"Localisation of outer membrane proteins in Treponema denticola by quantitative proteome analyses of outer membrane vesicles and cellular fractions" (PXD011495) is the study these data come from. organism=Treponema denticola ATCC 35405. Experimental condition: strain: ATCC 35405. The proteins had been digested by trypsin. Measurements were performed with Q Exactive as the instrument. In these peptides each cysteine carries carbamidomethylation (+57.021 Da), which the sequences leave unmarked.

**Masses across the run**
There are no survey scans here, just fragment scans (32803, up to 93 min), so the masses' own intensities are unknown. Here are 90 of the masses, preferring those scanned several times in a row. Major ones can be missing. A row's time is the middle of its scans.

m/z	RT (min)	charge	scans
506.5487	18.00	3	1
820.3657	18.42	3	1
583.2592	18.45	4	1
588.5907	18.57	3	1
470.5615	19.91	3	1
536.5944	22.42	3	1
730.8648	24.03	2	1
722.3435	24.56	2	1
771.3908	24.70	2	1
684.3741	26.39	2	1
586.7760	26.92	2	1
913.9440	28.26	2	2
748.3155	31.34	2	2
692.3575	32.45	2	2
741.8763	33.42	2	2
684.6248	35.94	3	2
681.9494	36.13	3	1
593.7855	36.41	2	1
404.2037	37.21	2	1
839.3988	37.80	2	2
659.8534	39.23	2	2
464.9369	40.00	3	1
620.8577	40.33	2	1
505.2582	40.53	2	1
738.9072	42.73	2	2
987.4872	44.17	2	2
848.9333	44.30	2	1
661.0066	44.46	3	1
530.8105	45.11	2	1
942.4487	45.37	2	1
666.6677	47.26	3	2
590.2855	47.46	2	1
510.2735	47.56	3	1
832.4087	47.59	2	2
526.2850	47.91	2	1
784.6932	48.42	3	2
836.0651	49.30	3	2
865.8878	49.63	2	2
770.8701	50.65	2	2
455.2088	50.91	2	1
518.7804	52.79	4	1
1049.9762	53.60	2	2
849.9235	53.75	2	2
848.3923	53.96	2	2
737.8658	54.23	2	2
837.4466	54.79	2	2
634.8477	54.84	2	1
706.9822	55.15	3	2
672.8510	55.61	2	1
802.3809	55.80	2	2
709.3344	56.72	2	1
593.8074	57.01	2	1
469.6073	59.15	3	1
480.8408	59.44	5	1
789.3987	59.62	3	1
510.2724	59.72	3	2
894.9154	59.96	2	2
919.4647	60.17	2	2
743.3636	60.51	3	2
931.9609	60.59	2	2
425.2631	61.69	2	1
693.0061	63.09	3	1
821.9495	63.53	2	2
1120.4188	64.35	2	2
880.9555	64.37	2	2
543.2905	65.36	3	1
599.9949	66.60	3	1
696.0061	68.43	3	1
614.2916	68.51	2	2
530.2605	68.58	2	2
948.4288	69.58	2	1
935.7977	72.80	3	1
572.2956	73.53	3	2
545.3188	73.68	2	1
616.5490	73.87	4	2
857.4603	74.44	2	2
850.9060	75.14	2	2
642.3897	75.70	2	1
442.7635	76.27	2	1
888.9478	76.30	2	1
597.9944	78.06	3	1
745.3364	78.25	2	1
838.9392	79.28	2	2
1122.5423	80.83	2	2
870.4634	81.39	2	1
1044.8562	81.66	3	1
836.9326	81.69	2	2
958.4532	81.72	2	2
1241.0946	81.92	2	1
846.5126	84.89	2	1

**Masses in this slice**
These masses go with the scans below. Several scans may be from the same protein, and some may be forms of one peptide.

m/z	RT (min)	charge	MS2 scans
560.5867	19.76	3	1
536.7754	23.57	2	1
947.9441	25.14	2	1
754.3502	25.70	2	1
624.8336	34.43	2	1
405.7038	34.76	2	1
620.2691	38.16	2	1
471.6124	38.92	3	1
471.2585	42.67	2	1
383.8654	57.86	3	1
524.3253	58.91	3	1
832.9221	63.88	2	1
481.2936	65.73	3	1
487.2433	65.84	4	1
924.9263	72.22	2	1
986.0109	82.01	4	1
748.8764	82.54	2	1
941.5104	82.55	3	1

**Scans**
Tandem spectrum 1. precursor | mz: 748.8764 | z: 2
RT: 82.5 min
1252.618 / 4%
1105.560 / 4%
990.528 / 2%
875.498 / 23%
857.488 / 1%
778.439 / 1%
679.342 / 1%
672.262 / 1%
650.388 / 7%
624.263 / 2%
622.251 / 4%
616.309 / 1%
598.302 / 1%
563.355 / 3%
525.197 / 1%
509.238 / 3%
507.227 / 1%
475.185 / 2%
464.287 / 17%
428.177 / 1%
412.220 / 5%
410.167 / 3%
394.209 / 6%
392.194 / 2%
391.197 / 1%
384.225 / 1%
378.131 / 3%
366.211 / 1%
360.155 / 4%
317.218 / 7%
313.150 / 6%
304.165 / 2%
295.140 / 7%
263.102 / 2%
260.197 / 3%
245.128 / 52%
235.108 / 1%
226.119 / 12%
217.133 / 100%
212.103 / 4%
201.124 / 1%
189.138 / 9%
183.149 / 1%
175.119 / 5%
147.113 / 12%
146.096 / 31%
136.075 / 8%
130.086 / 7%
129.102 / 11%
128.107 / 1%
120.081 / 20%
Ions assigned: nothing assigned
ID: no peptide assigned

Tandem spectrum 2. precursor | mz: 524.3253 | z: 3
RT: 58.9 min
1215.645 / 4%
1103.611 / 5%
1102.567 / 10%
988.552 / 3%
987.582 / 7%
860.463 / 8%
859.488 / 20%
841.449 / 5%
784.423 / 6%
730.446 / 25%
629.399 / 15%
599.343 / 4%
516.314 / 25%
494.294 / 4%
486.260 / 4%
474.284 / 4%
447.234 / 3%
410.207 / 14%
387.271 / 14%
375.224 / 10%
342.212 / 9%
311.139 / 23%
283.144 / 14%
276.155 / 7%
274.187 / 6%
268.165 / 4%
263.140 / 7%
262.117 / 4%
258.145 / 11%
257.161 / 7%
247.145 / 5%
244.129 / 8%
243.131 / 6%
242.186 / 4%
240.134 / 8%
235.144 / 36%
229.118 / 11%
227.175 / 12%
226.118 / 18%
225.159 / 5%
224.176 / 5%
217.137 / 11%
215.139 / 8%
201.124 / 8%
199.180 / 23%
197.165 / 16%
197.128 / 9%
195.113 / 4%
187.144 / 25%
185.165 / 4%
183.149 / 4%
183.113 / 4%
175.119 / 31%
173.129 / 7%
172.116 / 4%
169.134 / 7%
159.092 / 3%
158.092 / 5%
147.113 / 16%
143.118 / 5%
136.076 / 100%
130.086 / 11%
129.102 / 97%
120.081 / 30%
Ions assigned: 158.092 -> y1-NH3, 169.134 -> b3-H2O²⁺, 175.119 -> y1, 224.176 -> b2-H2O, 225.159 -> b2-NH3, 242.186 -> b2, 257.161 -> y2-NH3, 274.187 -> y2, 387.271 -> y3, 494.294 -> y8²⁺, 516.314 -> y4, 599.343 -> y10-H2O²⁺, 629.399 -> y5, 730.446 -> y6, 859.488 -> y7, 987.582 -> y8
ID: KLILDKETIEIVR as its M+1 isotope
Probability: 99%

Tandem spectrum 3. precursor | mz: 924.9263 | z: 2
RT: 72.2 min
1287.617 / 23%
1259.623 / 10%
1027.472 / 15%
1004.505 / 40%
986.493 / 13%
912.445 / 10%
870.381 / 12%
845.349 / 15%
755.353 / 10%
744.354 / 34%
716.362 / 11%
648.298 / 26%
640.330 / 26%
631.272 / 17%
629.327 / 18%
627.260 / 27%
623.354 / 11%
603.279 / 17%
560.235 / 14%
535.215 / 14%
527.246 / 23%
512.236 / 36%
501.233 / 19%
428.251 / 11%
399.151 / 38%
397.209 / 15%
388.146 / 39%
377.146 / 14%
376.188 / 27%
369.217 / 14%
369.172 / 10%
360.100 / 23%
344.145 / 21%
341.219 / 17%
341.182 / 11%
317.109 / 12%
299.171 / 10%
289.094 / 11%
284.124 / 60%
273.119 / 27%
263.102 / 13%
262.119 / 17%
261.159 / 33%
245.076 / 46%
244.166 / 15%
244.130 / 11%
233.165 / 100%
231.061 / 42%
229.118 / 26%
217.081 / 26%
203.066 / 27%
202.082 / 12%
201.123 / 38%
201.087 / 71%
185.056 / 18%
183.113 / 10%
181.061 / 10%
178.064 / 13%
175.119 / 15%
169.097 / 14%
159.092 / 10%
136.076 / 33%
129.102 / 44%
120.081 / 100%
Ions assigned: 120.081 -> Imm-F, 201.087 -> y2-H2O, 233.165 -> a2, 261.159 -> b2, 273.119 -> int SNA, 284.124 -> int DPA, 299.171 -> int NAL, 317.109 -> int DSN, 341.182 -> int KDP, 344.145 -> int DID, 376.188 -> b3, 388.146 -> int DSNA, 397.209 -> int PADI, 399.151 -> int DPAD, 428.251 -> int ALKD, 512.236 -> int PADID, 560.235 -> b5-NH3, 627.260 -> int PADIDD, 631.272 -> b6-NH3, 648.298 -> b6, 744.354 -> b7-NH3, 845.349 -> y8, 986.493 -> b9-H2O, 1004.505 -> b9, 1259.623 -> a12, 1287.617 -> b12
ID: LFDSNALKDPADIDDEA
Probability: 90%

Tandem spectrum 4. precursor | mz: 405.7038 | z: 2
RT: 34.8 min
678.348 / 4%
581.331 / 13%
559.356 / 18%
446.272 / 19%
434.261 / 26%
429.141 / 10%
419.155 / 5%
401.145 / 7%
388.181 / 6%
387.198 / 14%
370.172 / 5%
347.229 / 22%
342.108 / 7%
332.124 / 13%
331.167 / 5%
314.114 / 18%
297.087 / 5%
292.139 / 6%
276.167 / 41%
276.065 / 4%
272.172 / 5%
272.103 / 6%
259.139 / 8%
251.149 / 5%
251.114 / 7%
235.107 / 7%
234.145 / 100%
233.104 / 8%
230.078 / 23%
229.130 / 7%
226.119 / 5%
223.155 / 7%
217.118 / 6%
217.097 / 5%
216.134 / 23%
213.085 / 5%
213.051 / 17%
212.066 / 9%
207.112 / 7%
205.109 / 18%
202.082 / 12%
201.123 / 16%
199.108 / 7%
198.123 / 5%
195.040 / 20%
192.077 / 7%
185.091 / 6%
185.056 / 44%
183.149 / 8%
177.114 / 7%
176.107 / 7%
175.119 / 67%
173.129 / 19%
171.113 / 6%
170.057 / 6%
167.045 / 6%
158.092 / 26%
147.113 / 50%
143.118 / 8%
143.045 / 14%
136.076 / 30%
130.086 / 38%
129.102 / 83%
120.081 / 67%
Ions assigned: 120.081 -> Imm-F, 129.102 -> y1-H2O, 130.086 -> y1-NH3, 147.113 -> y1, 202.082 -> a2, 212.066 -> b2-H2O, 213.051 -> b2-NH3, 216.134 -> y2-H2O, 217.118 -> y2-NH3, 230.078 -> b2, 234.145 -> y2, 347.229 -> y3, 434.261 -> y4, 581.331 -> y5, 678.348 -> y6-NH3
ID: DNFSISK
Probability: 99%

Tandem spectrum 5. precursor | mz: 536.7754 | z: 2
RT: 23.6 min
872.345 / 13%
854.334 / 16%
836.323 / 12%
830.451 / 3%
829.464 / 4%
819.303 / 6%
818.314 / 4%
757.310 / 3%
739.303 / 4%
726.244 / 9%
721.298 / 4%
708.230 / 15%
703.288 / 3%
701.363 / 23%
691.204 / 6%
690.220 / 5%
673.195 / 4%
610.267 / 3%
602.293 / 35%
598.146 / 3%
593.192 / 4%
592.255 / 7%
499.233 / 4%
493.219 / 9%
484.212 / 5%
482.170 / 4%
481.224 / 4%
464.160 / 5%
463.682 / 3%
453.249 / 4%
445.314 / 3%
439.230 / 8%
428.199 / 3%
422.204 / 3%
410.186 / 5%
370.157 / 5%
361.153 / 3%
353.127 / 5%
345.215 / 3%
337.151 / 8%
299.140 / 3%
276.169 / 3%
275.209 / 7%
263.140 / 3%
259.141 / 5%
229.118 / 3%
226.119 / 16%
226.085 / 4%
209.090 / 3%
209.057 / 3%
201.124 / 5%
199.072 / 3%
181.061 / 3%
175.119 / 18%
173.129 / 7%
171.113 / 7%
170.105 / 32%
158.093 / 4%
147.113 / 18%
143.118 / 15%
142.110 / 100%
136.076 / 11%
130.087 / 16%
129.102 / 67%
Ions assigned: 136.076 -> Imm-Y, 158.093 -> y1-NH3, 175.119 -> y1, 226.085 -> b2-H2O, 259.141 -> y2-NH3, 276.169 -> y2, 422.204 -> y3-NH3, 439.230 -> y3, 453.249 -> b4-H2O, 602.293 -> y4, 701.363 -> y5, 829.464 -> y6
ID: ENKVYYTR
Probability: 99%

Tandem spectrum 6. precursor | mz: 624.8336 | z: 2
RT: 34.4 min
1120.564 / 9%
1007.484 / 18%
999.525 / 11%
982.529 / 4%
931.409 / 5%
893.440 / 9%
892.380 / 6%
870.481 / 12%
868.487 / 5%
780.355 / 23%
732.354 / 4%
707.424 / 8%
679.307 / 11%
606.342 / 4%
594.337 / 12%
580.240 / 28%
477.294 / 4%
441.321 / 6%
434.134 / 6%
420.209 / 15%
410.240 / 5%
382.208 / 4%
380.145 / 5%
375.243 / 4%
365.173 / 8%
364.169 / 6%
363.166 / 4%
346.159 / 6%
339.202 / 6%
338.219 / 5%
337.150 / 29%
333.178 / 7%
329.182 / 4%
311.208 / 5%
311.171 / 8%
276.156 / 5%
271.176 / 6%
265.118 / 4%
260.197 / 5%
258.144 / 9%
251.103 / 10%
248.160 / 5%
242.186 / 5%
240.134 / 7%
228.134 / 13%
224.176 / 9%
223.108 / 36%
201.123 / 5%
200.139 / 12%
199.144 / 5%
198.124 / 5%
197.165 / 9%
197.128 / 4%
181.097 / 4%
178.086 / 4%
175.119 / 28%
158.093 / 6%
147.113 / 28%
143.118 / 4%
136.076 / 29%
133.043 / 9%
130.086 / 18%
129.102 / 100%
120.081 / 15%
Ions assigned: 129.102 -> y1-H2O, 130.086 -> y1-NH3, 133.043 -> Imm-C(cam), 147.113 -> y1, 224.176 -> b2-H2O, 242.186 -> b2, 258.144 -> y2-H2O, 276.156 -> y2, 311.171 -> int NIT-H2O, 329.182 -> int NIT, 333.178 -> y3, 338.219 -> b3-H2O, 339.202 -> b3-NH3, 420.209 -> y4, 434.134 -> int CSGE, 580.240 -> y5, 679.307 -> y6, 780.355 -> y7, 893.440 -> y8, 1007.484 -> y9, 1120.564 -> y10
ID: KLNITVCSGEK
Probability: 99%
Looks chimeric with: SYEYIYQKR (2+, m/z 625.32): 175.119 -> y1, 251.103 -> b2, 380.145 -> b3, 594.337 -> y4, 707.424 -> y5, 870.481 -> y6, 999.525 -> y7

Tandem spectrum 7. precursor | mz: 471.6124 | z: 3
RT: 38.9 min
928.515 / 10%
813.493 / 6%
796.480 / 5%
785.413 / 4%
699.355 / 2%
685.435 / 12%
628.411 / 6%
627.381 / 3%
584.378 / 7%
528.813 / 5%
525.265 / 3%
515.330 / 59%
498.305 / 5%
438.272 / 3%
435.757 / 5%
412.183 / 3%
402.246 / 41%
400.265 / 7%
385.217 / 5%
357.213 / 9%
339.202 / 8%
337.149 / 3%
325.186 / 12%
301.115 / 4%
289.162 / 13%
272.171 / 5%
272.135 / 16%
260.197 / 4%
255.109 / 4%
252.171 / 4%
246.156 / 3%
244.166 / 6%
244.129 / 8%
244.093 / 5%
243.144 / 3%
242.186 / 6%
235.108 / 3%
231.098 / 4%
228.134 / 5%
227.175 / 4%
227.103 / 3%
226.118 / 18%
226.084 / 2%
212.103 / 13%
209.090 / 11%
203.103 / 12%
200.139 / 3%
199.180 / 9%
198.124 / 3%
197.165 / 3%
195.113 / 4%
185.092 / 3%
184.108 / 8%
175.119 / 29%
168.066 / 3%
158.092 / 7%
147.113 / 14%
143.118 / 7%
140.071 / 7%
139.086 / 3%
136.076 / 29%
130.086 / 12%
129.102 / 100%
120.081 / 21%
Ions assigned: 158.092 -> y1-NH3, 175.119 -> y1, 199.180 -> int IL-CO, 200.139 -> int IN-CO, 226.118 -> b2-H2O, 227.103 -> b2-NH3, 227.175 -> int IL, 228.134 -> int IN, 242.186 -> int KL, 244.093 -> int DQ, 244.129 -> b2, 272.135 -> y2-NH3, 289.162 -> y2, 301.115 -> int DQG, 339.202 -> b3-H2O, 357.213 -> b3, 385.217 -> y3-NH3, 402.246 -> y3, 498.305 -> y4-NH3, 515.330 -> y4, 528.813 -> y9²⁺, 628.411 -> y5, 685.435 -> y6, 785.413 -> b7, 813.493 -> y7, 928.515 -> y8
ID: DKLKDQGILINR
Probability: 98%

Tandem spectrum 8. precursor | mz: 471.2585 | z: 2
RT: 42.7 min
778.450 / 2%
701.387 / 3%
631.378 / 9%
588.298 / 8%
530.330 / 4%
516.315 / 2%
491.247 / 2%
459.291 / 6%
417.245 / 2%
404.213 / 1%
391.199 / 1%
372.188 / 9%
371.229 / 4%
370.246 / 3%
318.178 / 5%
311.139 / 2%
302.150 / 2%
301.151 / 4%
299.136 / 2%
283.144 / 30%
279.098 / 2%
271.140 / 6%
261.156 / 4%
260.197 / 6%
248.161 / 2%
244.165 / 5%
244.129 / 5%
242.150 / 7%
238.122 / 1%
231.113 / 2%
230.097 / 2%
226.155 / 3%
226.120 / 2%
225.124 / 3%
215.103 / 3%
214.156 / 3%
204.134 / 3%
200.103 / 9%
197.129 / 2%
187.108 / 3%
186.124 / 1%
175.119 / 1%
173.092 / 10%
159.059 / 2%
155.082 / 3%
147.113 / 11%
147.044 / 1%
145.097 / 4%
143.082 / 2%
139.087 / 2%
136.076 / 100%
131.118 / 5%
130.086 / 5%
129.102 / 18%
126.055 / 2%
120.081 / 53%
Ions assigned: 120.081 -> Imm-F, 129.102 -> y1-H2O, 130.086 -> y1-NH3, 136.076 -> Imm-Y, 143.082 -> int AA, 145.097 -> int TA-CO, 147.113 -> y1, 155.082 -> int TA-H2O, 173.092 -> int TA, 200.103 -> int AQ, 214.156 -> int QI-CO, 226.120 -> int TAA-H2O, 242.150 -> int QI, 244.129 -> int TAA, 260.197 -> y2, 271.140 -> int AAQ, 283.144 -> a2, 311.139 -> b2, 370.246 -> y3-H2O, 371.229 -> y3-NH3, 372.188 -> int TAAQ, 391.199 -> int FTAA, 459.291 -> y4, 530.330 -> y5, 631.378 -> y6, 778.450 -> y7
ID: YFTAAQIK
Probability: 99%

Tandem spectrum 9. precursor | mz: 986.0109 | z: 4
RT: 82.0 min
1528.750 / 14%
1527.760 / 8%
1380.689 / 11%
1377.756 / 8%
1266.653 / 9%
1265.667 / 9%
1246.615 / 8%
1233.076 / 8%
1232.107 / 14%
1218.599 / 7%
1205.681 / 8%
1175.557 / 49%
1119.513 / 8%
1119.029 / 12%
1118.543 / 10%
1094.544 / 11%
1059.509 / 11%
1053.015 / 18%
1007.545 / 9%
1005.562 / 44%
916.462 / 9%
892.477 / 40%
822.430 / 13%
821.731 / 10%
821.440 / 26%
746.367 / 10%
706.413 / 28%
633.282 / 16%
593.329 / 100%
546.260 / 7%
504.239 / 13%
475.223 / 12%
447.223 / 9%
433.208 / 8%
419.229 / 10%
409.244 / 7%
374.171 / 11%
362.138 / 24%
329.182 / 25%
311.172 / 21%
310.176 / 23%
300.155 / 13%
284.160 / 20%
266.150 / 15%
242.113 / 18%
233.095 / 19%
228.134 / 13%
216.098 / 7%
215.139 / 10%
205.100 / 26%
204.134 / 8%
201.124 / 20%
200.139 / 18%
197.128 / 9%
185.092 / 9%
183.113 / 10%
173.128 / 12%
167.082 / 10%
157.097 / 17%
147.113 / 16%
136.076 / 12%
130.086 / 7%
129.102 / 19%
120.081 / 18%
Ions assigned: 120.081 -> Imm-F, 129.102 -> y1-H2O, 130.086 -> y1-NH3, 136.076 -> Imm-Y, 147.113 -> y1, 157.097 -> int PS-CO, 167.082 -> int PS-H2O, 173.128 -> int VT-CO, 183.113 -> int VT-H2O, 185.092 -> int PS, 200.139 -> int NI-CO, 201.124 -> int VT, 205.100 -> a2, 228.134 -> int NI, 233.095 -> b2, 266.150 -> int PSV-H2O, 284.160 -> int PSV, 300.155 -> int LAD, 310.176 -> y2, 362.138 -> b3, 374.171 -> int MEL, 409.244 -> y3, 447.223 -> int PSVY, 475.223 -> b4, 546.260 -> b5, 593.329 -> y5, 706.413 -> y6, 821.440 -> y7, 821.731 -> b22³⁺, 892.477 -> y8, 916.462 -> b16²⁺, 1005.562 -> y9, 1053.015 -> b19²⁺, 1118.543 -> b20²⁺, 1175.557 -> b21²⁺, 1205.681 -> y11, 1232.107 -> b22²⁺, 1246.615 -> b11, 1377.756 -> y13
ID: TMELASNENKKPFEIVSEGMNIVTASILADIPSVYK as its M+2 isotope
Probability: 99%

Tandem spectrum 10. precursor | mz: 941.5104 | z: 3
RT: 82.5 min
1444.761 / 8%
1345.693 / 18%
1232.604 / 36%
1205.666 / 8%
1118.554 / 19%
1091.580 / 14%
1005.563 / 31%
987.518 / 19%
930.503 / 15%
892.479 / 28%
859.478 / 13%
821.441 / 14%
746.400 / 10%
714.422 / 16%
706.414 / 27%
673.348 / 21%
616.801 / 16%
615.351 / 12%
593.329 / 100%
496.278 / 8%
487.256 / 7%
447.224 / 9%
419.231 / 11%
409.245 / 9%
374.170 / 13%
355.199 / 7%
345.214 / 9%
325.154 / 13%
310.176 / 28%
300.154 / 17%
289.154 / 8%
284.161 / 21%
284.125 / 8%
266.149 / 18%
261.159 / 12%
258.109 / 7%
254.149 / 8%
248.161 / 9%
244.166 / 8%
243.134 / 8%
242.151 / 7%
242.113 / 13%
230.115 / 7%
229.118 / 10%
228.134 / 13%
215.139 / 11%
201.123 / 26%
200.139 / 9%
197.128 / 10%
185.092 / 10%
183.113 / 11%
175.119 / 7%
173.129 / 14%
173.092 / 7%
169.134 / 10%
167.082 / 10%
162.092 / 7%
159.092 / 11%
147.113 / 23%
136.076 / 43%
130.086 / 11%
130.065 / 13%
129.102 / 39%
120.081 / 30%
Ions assigned: 120.081 -> Imm-F, 129.102 -> y1-H2O, 130.086 -> y1-NH3, 136.076 -> Imm-Y, 147.113 -> y1, 167.082 -> int PS-H2O, 173.092 -> int TA, 173.129 -> int VT-CO, 183.113 -> int VT-H2O, 185.092 -> int PS, 200.139 -> int NI-CO, 201.123 -> int VT, 215.139 -> int EI-CO, 228.134 -> int NI, 229.118 -> int DI, 243.134 -> int EI, 266.149 -> int PSV-H2O, 284.161 -> int PSV, 300.154 -> int LAD, 310.176 -> y2, 374.170 -> int PFE, 409.245 -> y3, 447.224 -> int PSVY, 487.256 -> int PFEI, 496.278 -> y4, 593.329 -> y5, 615.351 -> b5, 616.801 -> b11²⁺, 673.348 -> b12²⁺, 706.414 -> y6, 714.422 -> b6, 821.441 -> y7, 892.479 -> y8, 930.503 -> b8, 987.518 -> b9, 1005.563 -> y9, 1118.554 -> b10, 1205.666 -> y11, 1232.604 -> b11, 1345.693 -> b12, 1444.761 -> b13
ID: KPFEIVSEGMNIVTASILADIPSVYK as its M+1 isotope
Probability: 99%

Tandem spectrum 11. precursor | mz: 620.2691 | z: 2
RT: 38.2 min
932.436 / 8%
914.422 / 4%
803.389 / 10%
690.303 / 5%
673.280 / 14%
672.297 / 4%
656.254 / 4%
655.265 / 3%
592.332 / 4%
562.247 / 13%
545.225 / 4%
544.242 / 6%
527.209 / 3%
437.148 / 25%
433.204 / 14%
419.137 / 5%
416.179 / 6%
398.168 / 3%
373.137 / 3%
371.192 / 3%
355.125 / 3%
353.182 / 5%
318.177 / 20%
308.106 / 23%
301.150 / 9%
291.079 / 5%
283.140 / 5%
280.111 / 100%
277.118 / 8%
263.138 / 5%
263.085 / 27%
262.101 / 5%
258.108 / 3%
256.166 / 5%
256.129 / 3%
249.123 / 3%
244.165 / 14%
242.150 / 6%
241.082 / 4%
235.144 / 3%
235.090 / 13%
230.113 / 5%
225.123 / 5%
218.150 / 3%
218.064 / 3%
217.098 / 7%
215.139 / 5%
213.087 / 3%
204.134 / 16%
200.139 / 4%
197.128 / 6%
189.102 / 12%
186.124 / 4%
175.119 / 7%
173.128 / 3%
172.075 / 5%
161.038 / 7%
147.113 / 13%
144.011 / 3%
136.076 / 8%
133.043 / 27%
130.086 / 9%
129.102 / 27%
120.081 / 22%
Ions assigned: 120.081 -> Imm-F, 129.102 -> y1-H2O, 130.086 -> y1-NH3, 133.043 -> a1, 147.113 -> y1, 186.124 -> y2-H2O, 204.134 -> y2, 230.113 -> int QE-CO, 242.150 -> int LQ, 249.123 -> int FE-CO, 258.108 -> int QE, 277.118 -> int FE, 280.111 -> a2, 301.150 -> y3-NH3, 308.106 -> b2, 318.177 -> y3, 353.182 -> int ELQ-H2O, 355.125 -> int QED-H2O, 371.192 -> int ELQ, 373.137 -> int QED, 416.179 -> y4-NH3, 419.137 -> b3-H2O, 433.204 -> y4, 437.148 -> b3, 545.225 -> y5-NH3, 562.247 -> y5, 672.297 -> y6-H2O, 673.280 -> y6-NH3, 690.303 -> y6, 803.389 -> y7, 914.422 -> y8-H2O, 932.436 -> y8
ID: CFELQEDNGK
Probability: 99%

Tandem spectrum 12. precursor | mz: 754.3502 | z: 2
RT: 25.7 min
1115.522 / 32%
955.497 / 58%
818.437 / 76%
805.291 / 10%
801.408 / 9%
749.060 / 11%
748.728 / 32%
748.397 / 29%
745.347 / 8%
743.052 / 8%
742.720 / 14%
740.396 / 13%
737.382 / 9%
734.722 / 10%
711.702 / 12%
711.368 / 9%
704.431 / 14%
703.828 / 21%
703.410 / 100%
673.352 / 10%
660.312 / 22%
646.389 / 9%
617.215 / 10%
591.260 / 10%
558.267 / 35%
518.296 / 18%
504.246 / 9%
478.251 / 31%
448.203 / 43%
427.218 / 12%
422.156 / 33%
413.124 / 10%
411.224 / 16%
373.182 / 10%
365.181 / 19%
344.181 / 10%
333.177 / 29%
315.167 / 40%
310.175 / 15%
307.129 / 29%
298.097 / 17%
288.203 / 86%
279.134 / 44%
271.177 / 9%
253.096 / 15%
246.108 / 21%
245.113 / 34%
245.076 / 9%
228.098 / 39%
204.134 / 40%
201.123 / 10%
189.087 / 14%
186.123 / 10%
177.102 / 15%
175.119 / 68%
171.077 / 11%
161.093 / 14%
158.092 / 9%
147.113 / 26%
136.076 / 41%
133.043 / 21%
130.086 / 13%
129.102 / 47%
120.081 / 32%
Ions assigned: 120.081 -> Imm-F, 133.043 -> Imm-C(cam), 158.092 -> y1-NH3, 161.093 -> a2, 171.077 -> b2-H2O, 175.119 -> y1, 186.123 -> int GK, 189.087 -> b2, 228.098 -> b3-H2O, 246.108 -> b3, 271.177 -> y2-NH3, 288.203 -> y2, 298.097 -> int CH, 344.181 -> int TEI, 413.124 -> int CHD, 478.251 -> y8²⁺, 518.296 -> y4, 558.267 -> y9²⁺, 646.389 -> y5, 660.312 -> y11²⁺, 703.410 -> y6, 703.828 -> y12²⁺, 745.347 -> precursor-H2O²⁺, 801.408 -> y7-NH3, 805.291 -> b7, 818.437 -> y7, 955.497 -> y8, 1115.522 -> y9
ID: TSGFCHDGKTEIR
Probability: 99%

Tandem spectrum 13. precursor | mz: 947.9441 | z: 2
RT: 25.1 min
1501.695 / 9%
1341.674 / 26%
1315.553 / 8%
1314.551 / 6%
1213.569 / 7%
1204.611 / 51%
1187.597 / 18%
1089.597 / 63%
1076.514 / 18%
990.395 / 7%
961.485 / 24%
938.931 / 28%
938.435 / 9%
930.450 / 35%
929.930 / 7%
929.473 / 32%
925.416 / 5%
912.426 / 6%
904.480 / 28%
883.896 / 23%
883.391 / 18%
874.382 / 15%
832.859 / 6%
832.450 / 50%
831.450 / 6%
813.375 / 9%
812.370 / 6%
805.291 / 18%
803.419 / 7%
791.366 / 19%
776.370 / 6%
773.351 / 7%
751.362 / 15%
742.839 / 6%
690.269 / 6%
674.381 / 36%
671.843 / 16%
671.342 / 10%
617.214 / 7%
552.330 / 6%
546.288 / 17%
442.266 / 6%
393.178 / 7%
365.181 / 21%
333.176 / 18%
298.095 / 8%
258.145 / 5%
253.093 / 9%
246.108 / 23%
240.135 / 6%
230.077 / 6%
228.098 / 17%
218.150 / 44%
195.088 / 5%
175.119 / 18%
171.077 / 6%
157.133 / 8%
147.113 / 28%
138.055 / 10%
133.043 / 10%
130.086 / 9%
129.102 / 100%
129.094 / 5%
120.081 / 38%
Ions assigned: 120.081 -> Imm-F, 129.102 -> y1-H2O, 130.086 -> y1-NH3, 133.043 -> Imm-C(cam), 147.113 -> y1, 171.077 -> b2-H2O, 228.098 -> b3-H2O, 246.108 -> b3, 253.093 -> int HD, 258.145 -> y2-H2O, 298.095 -> int CH, 365.181 -> a4, 393.178 -> b4, 671.342 -> y11²⁺, 671.843 -> y11²⁺ iso1, 674.381 -> y5, 690.269 -> b6, 742.839 -> y12-NH3²⁺, 751.362 -> y12²⁺, 803.419 -> y6, 805.291 -> b7, 874.382 -> b15²⁺, 904.480 -> y7, 938.435 -> precursor-H2O²⁺, 938.931 -> precursor-NH3²⁺, 990.395 -> b9, 1089.597 -> y9, 1187.597 -> y10-NH3, 1204.611 -> y10, 1315.553 -> b12-H2O, 1341.674 -> y11, 1501.695 -> y12
ID: TSGFCHDGKTEIREEK as its M+1 isotope
Probability: 99%

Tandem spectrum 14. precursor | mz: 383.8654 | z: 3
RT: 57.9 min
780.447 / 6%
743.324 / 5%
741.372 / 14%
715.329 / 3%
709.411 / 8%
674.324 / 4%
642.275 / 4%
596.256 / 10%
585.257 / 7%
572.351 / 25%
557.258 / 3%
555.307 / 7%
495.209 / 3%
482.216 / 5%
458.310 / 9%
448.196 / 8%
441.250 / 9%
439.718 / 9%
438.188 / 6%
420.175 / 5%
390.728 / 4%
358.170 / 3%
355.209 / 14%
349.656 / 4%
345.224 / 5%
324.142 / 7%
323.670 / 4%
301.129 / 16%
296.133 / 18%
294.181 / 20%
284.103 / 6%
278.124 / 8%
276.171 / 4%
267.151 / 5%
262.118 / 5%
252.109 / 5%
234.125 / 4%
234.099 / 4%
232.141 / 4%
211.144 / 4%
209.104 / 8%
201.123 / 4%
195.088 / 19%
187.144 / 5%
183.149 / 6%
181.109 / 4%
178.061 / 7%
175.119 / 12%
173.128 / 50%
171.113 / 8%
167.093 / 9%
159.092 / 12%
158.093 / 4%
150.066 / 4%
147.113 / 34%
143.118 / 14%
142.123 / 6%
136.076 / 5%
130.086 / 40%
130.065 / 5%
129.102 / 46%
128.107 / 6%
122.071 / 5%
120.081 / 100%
Ions assigned: 120.081 -> Imm-F, 129.102 -> y1-H2O, 130.086 -> y1-NH3, 147.113 -> y1, 159.092 -> Imm-W, 187.144 -> a2, 276.171 -> y2-H2O, 278.124 -> int TGH-H2O, 294.181 -> y2, 296.133 -> int TGH, 438.188 -> int HWN, 439.718 -> y6²⁺, 441.250 -> y3, 448.196 -> int WNF, 482.216 -> int TGHW, 495.209 -> int GHWN, 585.257 -> int HWNF, 741.372 -> y5
ID: ITGHWNFFK
Probability: 99%

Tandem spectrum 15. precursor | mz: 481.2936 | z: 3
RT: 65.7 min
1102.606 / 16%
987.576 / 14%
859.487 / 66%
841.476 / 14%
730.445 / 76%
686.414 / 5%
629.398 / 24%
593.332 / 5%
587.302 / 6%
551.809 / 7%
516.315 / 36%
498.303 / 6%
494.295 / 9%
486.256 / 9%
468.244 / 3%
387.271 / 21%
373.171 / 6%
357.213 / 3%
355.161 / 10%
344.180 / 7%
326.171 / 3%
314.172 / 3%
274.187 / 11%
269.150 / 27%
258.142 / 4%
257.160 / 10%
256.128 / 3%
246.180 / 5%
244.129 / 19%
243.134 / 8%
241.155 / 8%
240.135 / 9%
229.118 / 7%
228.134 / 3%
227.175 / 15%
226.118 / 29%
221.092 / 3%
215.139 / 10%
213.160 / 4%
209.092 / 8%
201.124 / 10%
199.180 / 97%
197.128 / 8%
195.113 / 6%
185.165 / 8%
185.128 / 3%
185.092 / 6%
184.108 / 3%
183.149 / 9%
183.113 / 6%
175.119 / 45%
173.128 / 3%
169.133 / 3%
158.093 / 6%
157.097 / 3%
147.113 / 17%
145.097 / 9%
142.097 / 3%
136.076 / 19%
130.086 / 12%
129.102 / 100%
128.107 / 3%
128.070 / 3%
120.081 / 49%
Ions assigned: 158.093 -> y1-NH3, 175.119 -> y1, 185.165 -> int IV-CO, 197.128 -> int TI-H2O, 199.180 -> a2, 201.124 -> int LD-CO, 213.160 -> int IV, 215.139 -> int TI, 227.175 -> b2, 229.118 -> int LD, 243.134 -> int IE, 244.129 -> int DK, 257.160 -> y2-NH3, 274.187 -> y2, 326.171 -> int ETI-H2O, 344.180 -> int ETI, 355.161 -> int DKE-H2O, 357.213 -> y6-NH3²⁺, 373.171 -> int DKE, 387.271 -> y3, 486.256 -> int LDKE, 494.295 -> y8²⁺, 498.303 -> y4-H2O, 516.315 -> y4, 551.809 -> y9²⁺, 629.398 -> y5, 730.445 -> y6, 841.476 -> y7-H2O, 859.487 -> y7, 987.576 -> y8, 1102.606 -> y9
ID: LILDKETIEIVR
Probability: 99%

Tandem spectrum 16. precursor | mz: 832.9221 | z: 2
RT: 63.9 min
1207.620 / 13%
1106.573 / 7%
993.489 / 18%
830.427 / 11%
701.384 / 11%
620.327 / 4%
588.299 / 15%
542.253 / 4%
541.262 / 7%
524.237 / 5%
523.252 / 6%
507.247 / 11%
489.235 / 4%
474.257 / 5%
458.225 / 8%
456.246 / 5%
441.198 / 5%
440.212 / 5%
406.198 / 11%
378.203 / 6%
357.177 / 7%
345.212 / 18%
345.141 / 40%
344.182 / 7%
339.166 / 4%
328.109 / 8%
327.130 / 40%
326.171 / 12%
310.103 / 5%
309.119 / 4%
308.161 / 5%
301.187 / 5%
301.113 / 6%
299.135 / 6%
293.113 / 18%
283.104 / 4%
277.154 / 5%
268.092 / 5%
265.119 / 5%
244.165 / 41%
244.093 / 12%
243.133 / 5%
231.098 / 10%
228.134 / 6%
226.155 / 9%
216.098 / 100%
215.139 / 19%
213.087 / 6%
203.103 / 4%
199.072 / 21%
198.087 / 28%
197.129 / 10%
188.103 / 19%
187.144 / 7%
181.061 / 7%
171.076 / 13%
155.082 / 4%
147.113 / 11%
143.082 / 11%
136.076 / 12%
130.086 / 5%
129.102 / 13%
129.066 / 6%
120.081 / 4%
Ions assigned: 129.102 -> y1-H2O, 130.086 -> y1-NH3, 136.076 -> Imm-Y, 147.113 -> y1, 187.144 -> int IT-CO, 188.103 -> a2, 197.129 -> int IT-H2O, 198.087 -> b2-H2O, 199.072 -> b2-NH3, 203.103 -> int TE-CO, 213.087 -> int TE-H2O, 215.139 -> int IT, 216.098 -> b2, 226.155 -> y2-H2O, 228.134 -> int IN, 231.098 -> int TE, 243.133 -> int EI, 244.093 -> int NE, 244.165 -> y2, 265.119 -> int YE-CO, 277.154 -> int LY, 293.113 -> int YE, 326.171 -> int TEI-H2O, 327.130 -> b3-H2O, 339.166 -> int EIN-H2O, 344.182 -> int TEI, 345.141 -> b3, 345.212 -> y3, 357.177 -> int EIN, 378.203 -> int TLY, 406.198 -> int LYE, 440.212 -> b4-H2O, 441.198 -> b4-NH3, 456.246 -> y4-H2O, 458.225 -> b4, 474.257 -> y4, 507.247 -> int TLYE, 541.262 -> b5-H2O, 588.299 -> y5, 701.384 -> y6, 830.427 -> y7, 993.489 -> y8, 1106.573 -> y9, 1207.620 -> y10
ID: NTEITLYEINETPK
Probability: 99%

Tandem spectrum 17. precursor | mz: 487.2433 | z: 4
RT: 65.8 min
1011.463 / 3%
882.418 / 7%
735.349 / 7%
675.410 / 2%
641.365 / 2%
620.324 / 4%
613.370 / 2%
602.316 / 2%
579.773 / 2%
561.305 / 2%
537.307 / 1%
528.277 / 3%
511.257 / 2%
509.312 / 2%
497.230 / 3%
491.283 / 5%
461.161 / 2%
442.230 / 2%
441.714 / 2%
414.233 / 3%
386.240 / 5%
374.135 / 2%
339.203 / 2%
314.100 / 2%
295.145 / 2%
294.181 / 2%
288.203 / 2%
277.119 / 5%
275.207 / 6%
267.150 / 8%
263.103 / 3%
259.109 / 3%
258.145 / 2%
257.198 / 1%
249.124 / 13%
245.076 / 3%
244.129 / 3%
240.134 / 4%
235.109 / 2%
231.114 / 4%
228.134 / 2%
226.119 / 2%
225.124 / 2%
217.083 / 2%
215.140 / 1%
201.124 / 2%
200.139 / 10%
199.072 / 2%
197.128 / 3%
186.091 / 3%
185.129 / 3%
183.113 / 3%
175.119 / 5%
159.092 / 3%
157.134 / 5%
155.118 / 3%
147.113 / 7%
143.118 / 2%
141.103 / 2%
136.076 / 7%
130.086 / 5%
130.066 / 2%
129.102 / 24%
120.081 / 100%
Ions assigned: 120.081 -> Imm-F, 129.102 -> y1-H2O, 130.086 -> y1-NH3, 147.113 -> y1, 199.072 -> int ES-H2O, 200.139 -> a2, 217.083 -> int ES, 228.134 -> b2, 235.109 -> int FD-CO, 240.134 -> int EK-H2O, 244.129 -> int KD, 245.076 -> int DE, 249.124 -> int FE-CO, 257.198 -> y2-H2O, 258.145 -> int EK, 259.109 -> int FE-H2O, 263.103 -> int FD, 267.150 -> int FF-CO, 275.207 -> y2, 277.119 -> int FE, 295.145 -> int FF, 339.203 -> b3-NH3, 386.240 -> y3-H2O, 414.233 -> int IKDG, 441.714 -> y7²⁺, 491.283 -> y4, 497.230 -> y8-H2O²⁺, 528.277 -> b5, 579.773 -> y9²⁺, 602.316 -> y5-H2O, 613.370 -> a6, 620.324 -> y5, 641.365 -> b6, 735.349 -> y6, 882.418 -> y7, 1011.463 -> y8
ID: NIKDGIFFEFDESEKK
Probability: 99%

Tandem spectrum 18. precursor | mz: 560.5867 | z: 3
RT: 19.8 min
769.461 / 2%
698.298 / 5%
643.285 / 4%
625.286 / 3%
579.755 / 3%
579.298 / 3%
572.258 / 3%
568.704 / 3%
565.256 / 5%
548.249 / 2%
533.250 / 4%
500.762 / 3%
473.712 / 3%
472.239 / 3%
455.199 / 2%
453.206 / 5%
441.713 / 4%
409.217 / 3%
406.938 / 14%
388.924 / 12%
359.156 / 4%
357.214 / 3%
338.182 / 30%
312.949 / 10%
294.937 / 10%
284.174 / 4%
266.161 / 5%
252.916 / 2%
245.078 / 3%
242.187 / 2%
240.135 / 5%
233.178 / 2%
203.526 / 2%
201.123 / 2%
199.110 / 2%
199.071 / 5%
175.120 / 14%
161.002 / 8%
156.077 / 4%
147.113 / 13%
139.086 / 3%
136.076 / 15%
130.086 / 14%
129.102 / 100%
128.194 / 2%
Ions assigned: nothing assigned
ID: no reliable match

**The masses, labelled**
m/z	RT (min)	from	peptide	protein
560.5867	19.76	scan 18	unknown	-
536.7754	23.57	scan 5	ENKVYYTR	Uncharacterized protein (Q73NA0)
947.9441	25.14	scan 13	TSGFCHDGKTEIREEK as its M+1 isotope	Uncharacterized protein (Q73NA0)
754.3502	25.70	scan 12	TSGFCHDGKTEIR	Uncharacterized protein (Q73NA0)
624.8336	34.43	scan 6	KLNITVCSGEK	Uncharacterized protein (Q73NA0)
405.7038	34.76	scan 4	DNFSISK	Uncharacterized protein (Q73MN0)
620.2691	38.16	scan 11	CFELQEDNGK	Uncharacterized protein (Q73NA0)
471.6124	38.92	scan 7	DKLKDQGILINR	Uncharacterized protein (Q73MN0)
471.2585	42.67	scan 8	YFTAAQIK	Uncharacterized protein (Q73NA0)
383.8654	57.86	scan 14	ITGHWNFFK	Uncharacterized protein (Q73NA0)
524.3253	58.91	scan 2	KLILDKETIEIVR as its M+1 isotope	Uncharacterized protein (Q73MN0)
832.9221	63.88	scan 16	NTEITLYEINETPK	Uncharacterized protein (Q73NA0)
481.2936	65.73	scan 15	LILDKETIEIVR	Uncharacterized protein (Q73MN0)
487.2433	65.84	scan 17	NIKDGIFFEFDESEKK	Uncharacterized protein (Q73NA0)
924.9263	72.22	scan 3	LFDSNALKDPADIDDEA	Uncharacterized protein (Q73MN0)
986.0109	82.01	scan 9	TMELASNENKKPFEIVSEGMNIVTASILADIPSVYK as its M+2 isotope	Uncharacterized protein (Q73MN0)
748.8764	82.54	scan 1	unknown	-
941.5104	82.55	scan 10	KPFEIVSEGMNIVTASILADIPSVYK as its M+1 isotope	Uncharacterized protein (Q73MN0)

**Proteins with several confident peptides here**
- Scans 2, 3, 4, 7, 9, 10 and 15: 7 peptides of Uncharacterized protein (TDE_1478, Q73MN0). These scans cover residues 19-54, 87-98, 135-154 and 164-180 of its 180 residues.
- Scans 5, 6, 8, 11, 12, 13, 14, 16 and 17: 9 peptides of Uncharacterized protein (TDE_1255, Q73NA0). These scans cover residues 44-59, 83-100, 115-123, 127-137, 140-169 and 205-212 of its 226 residues.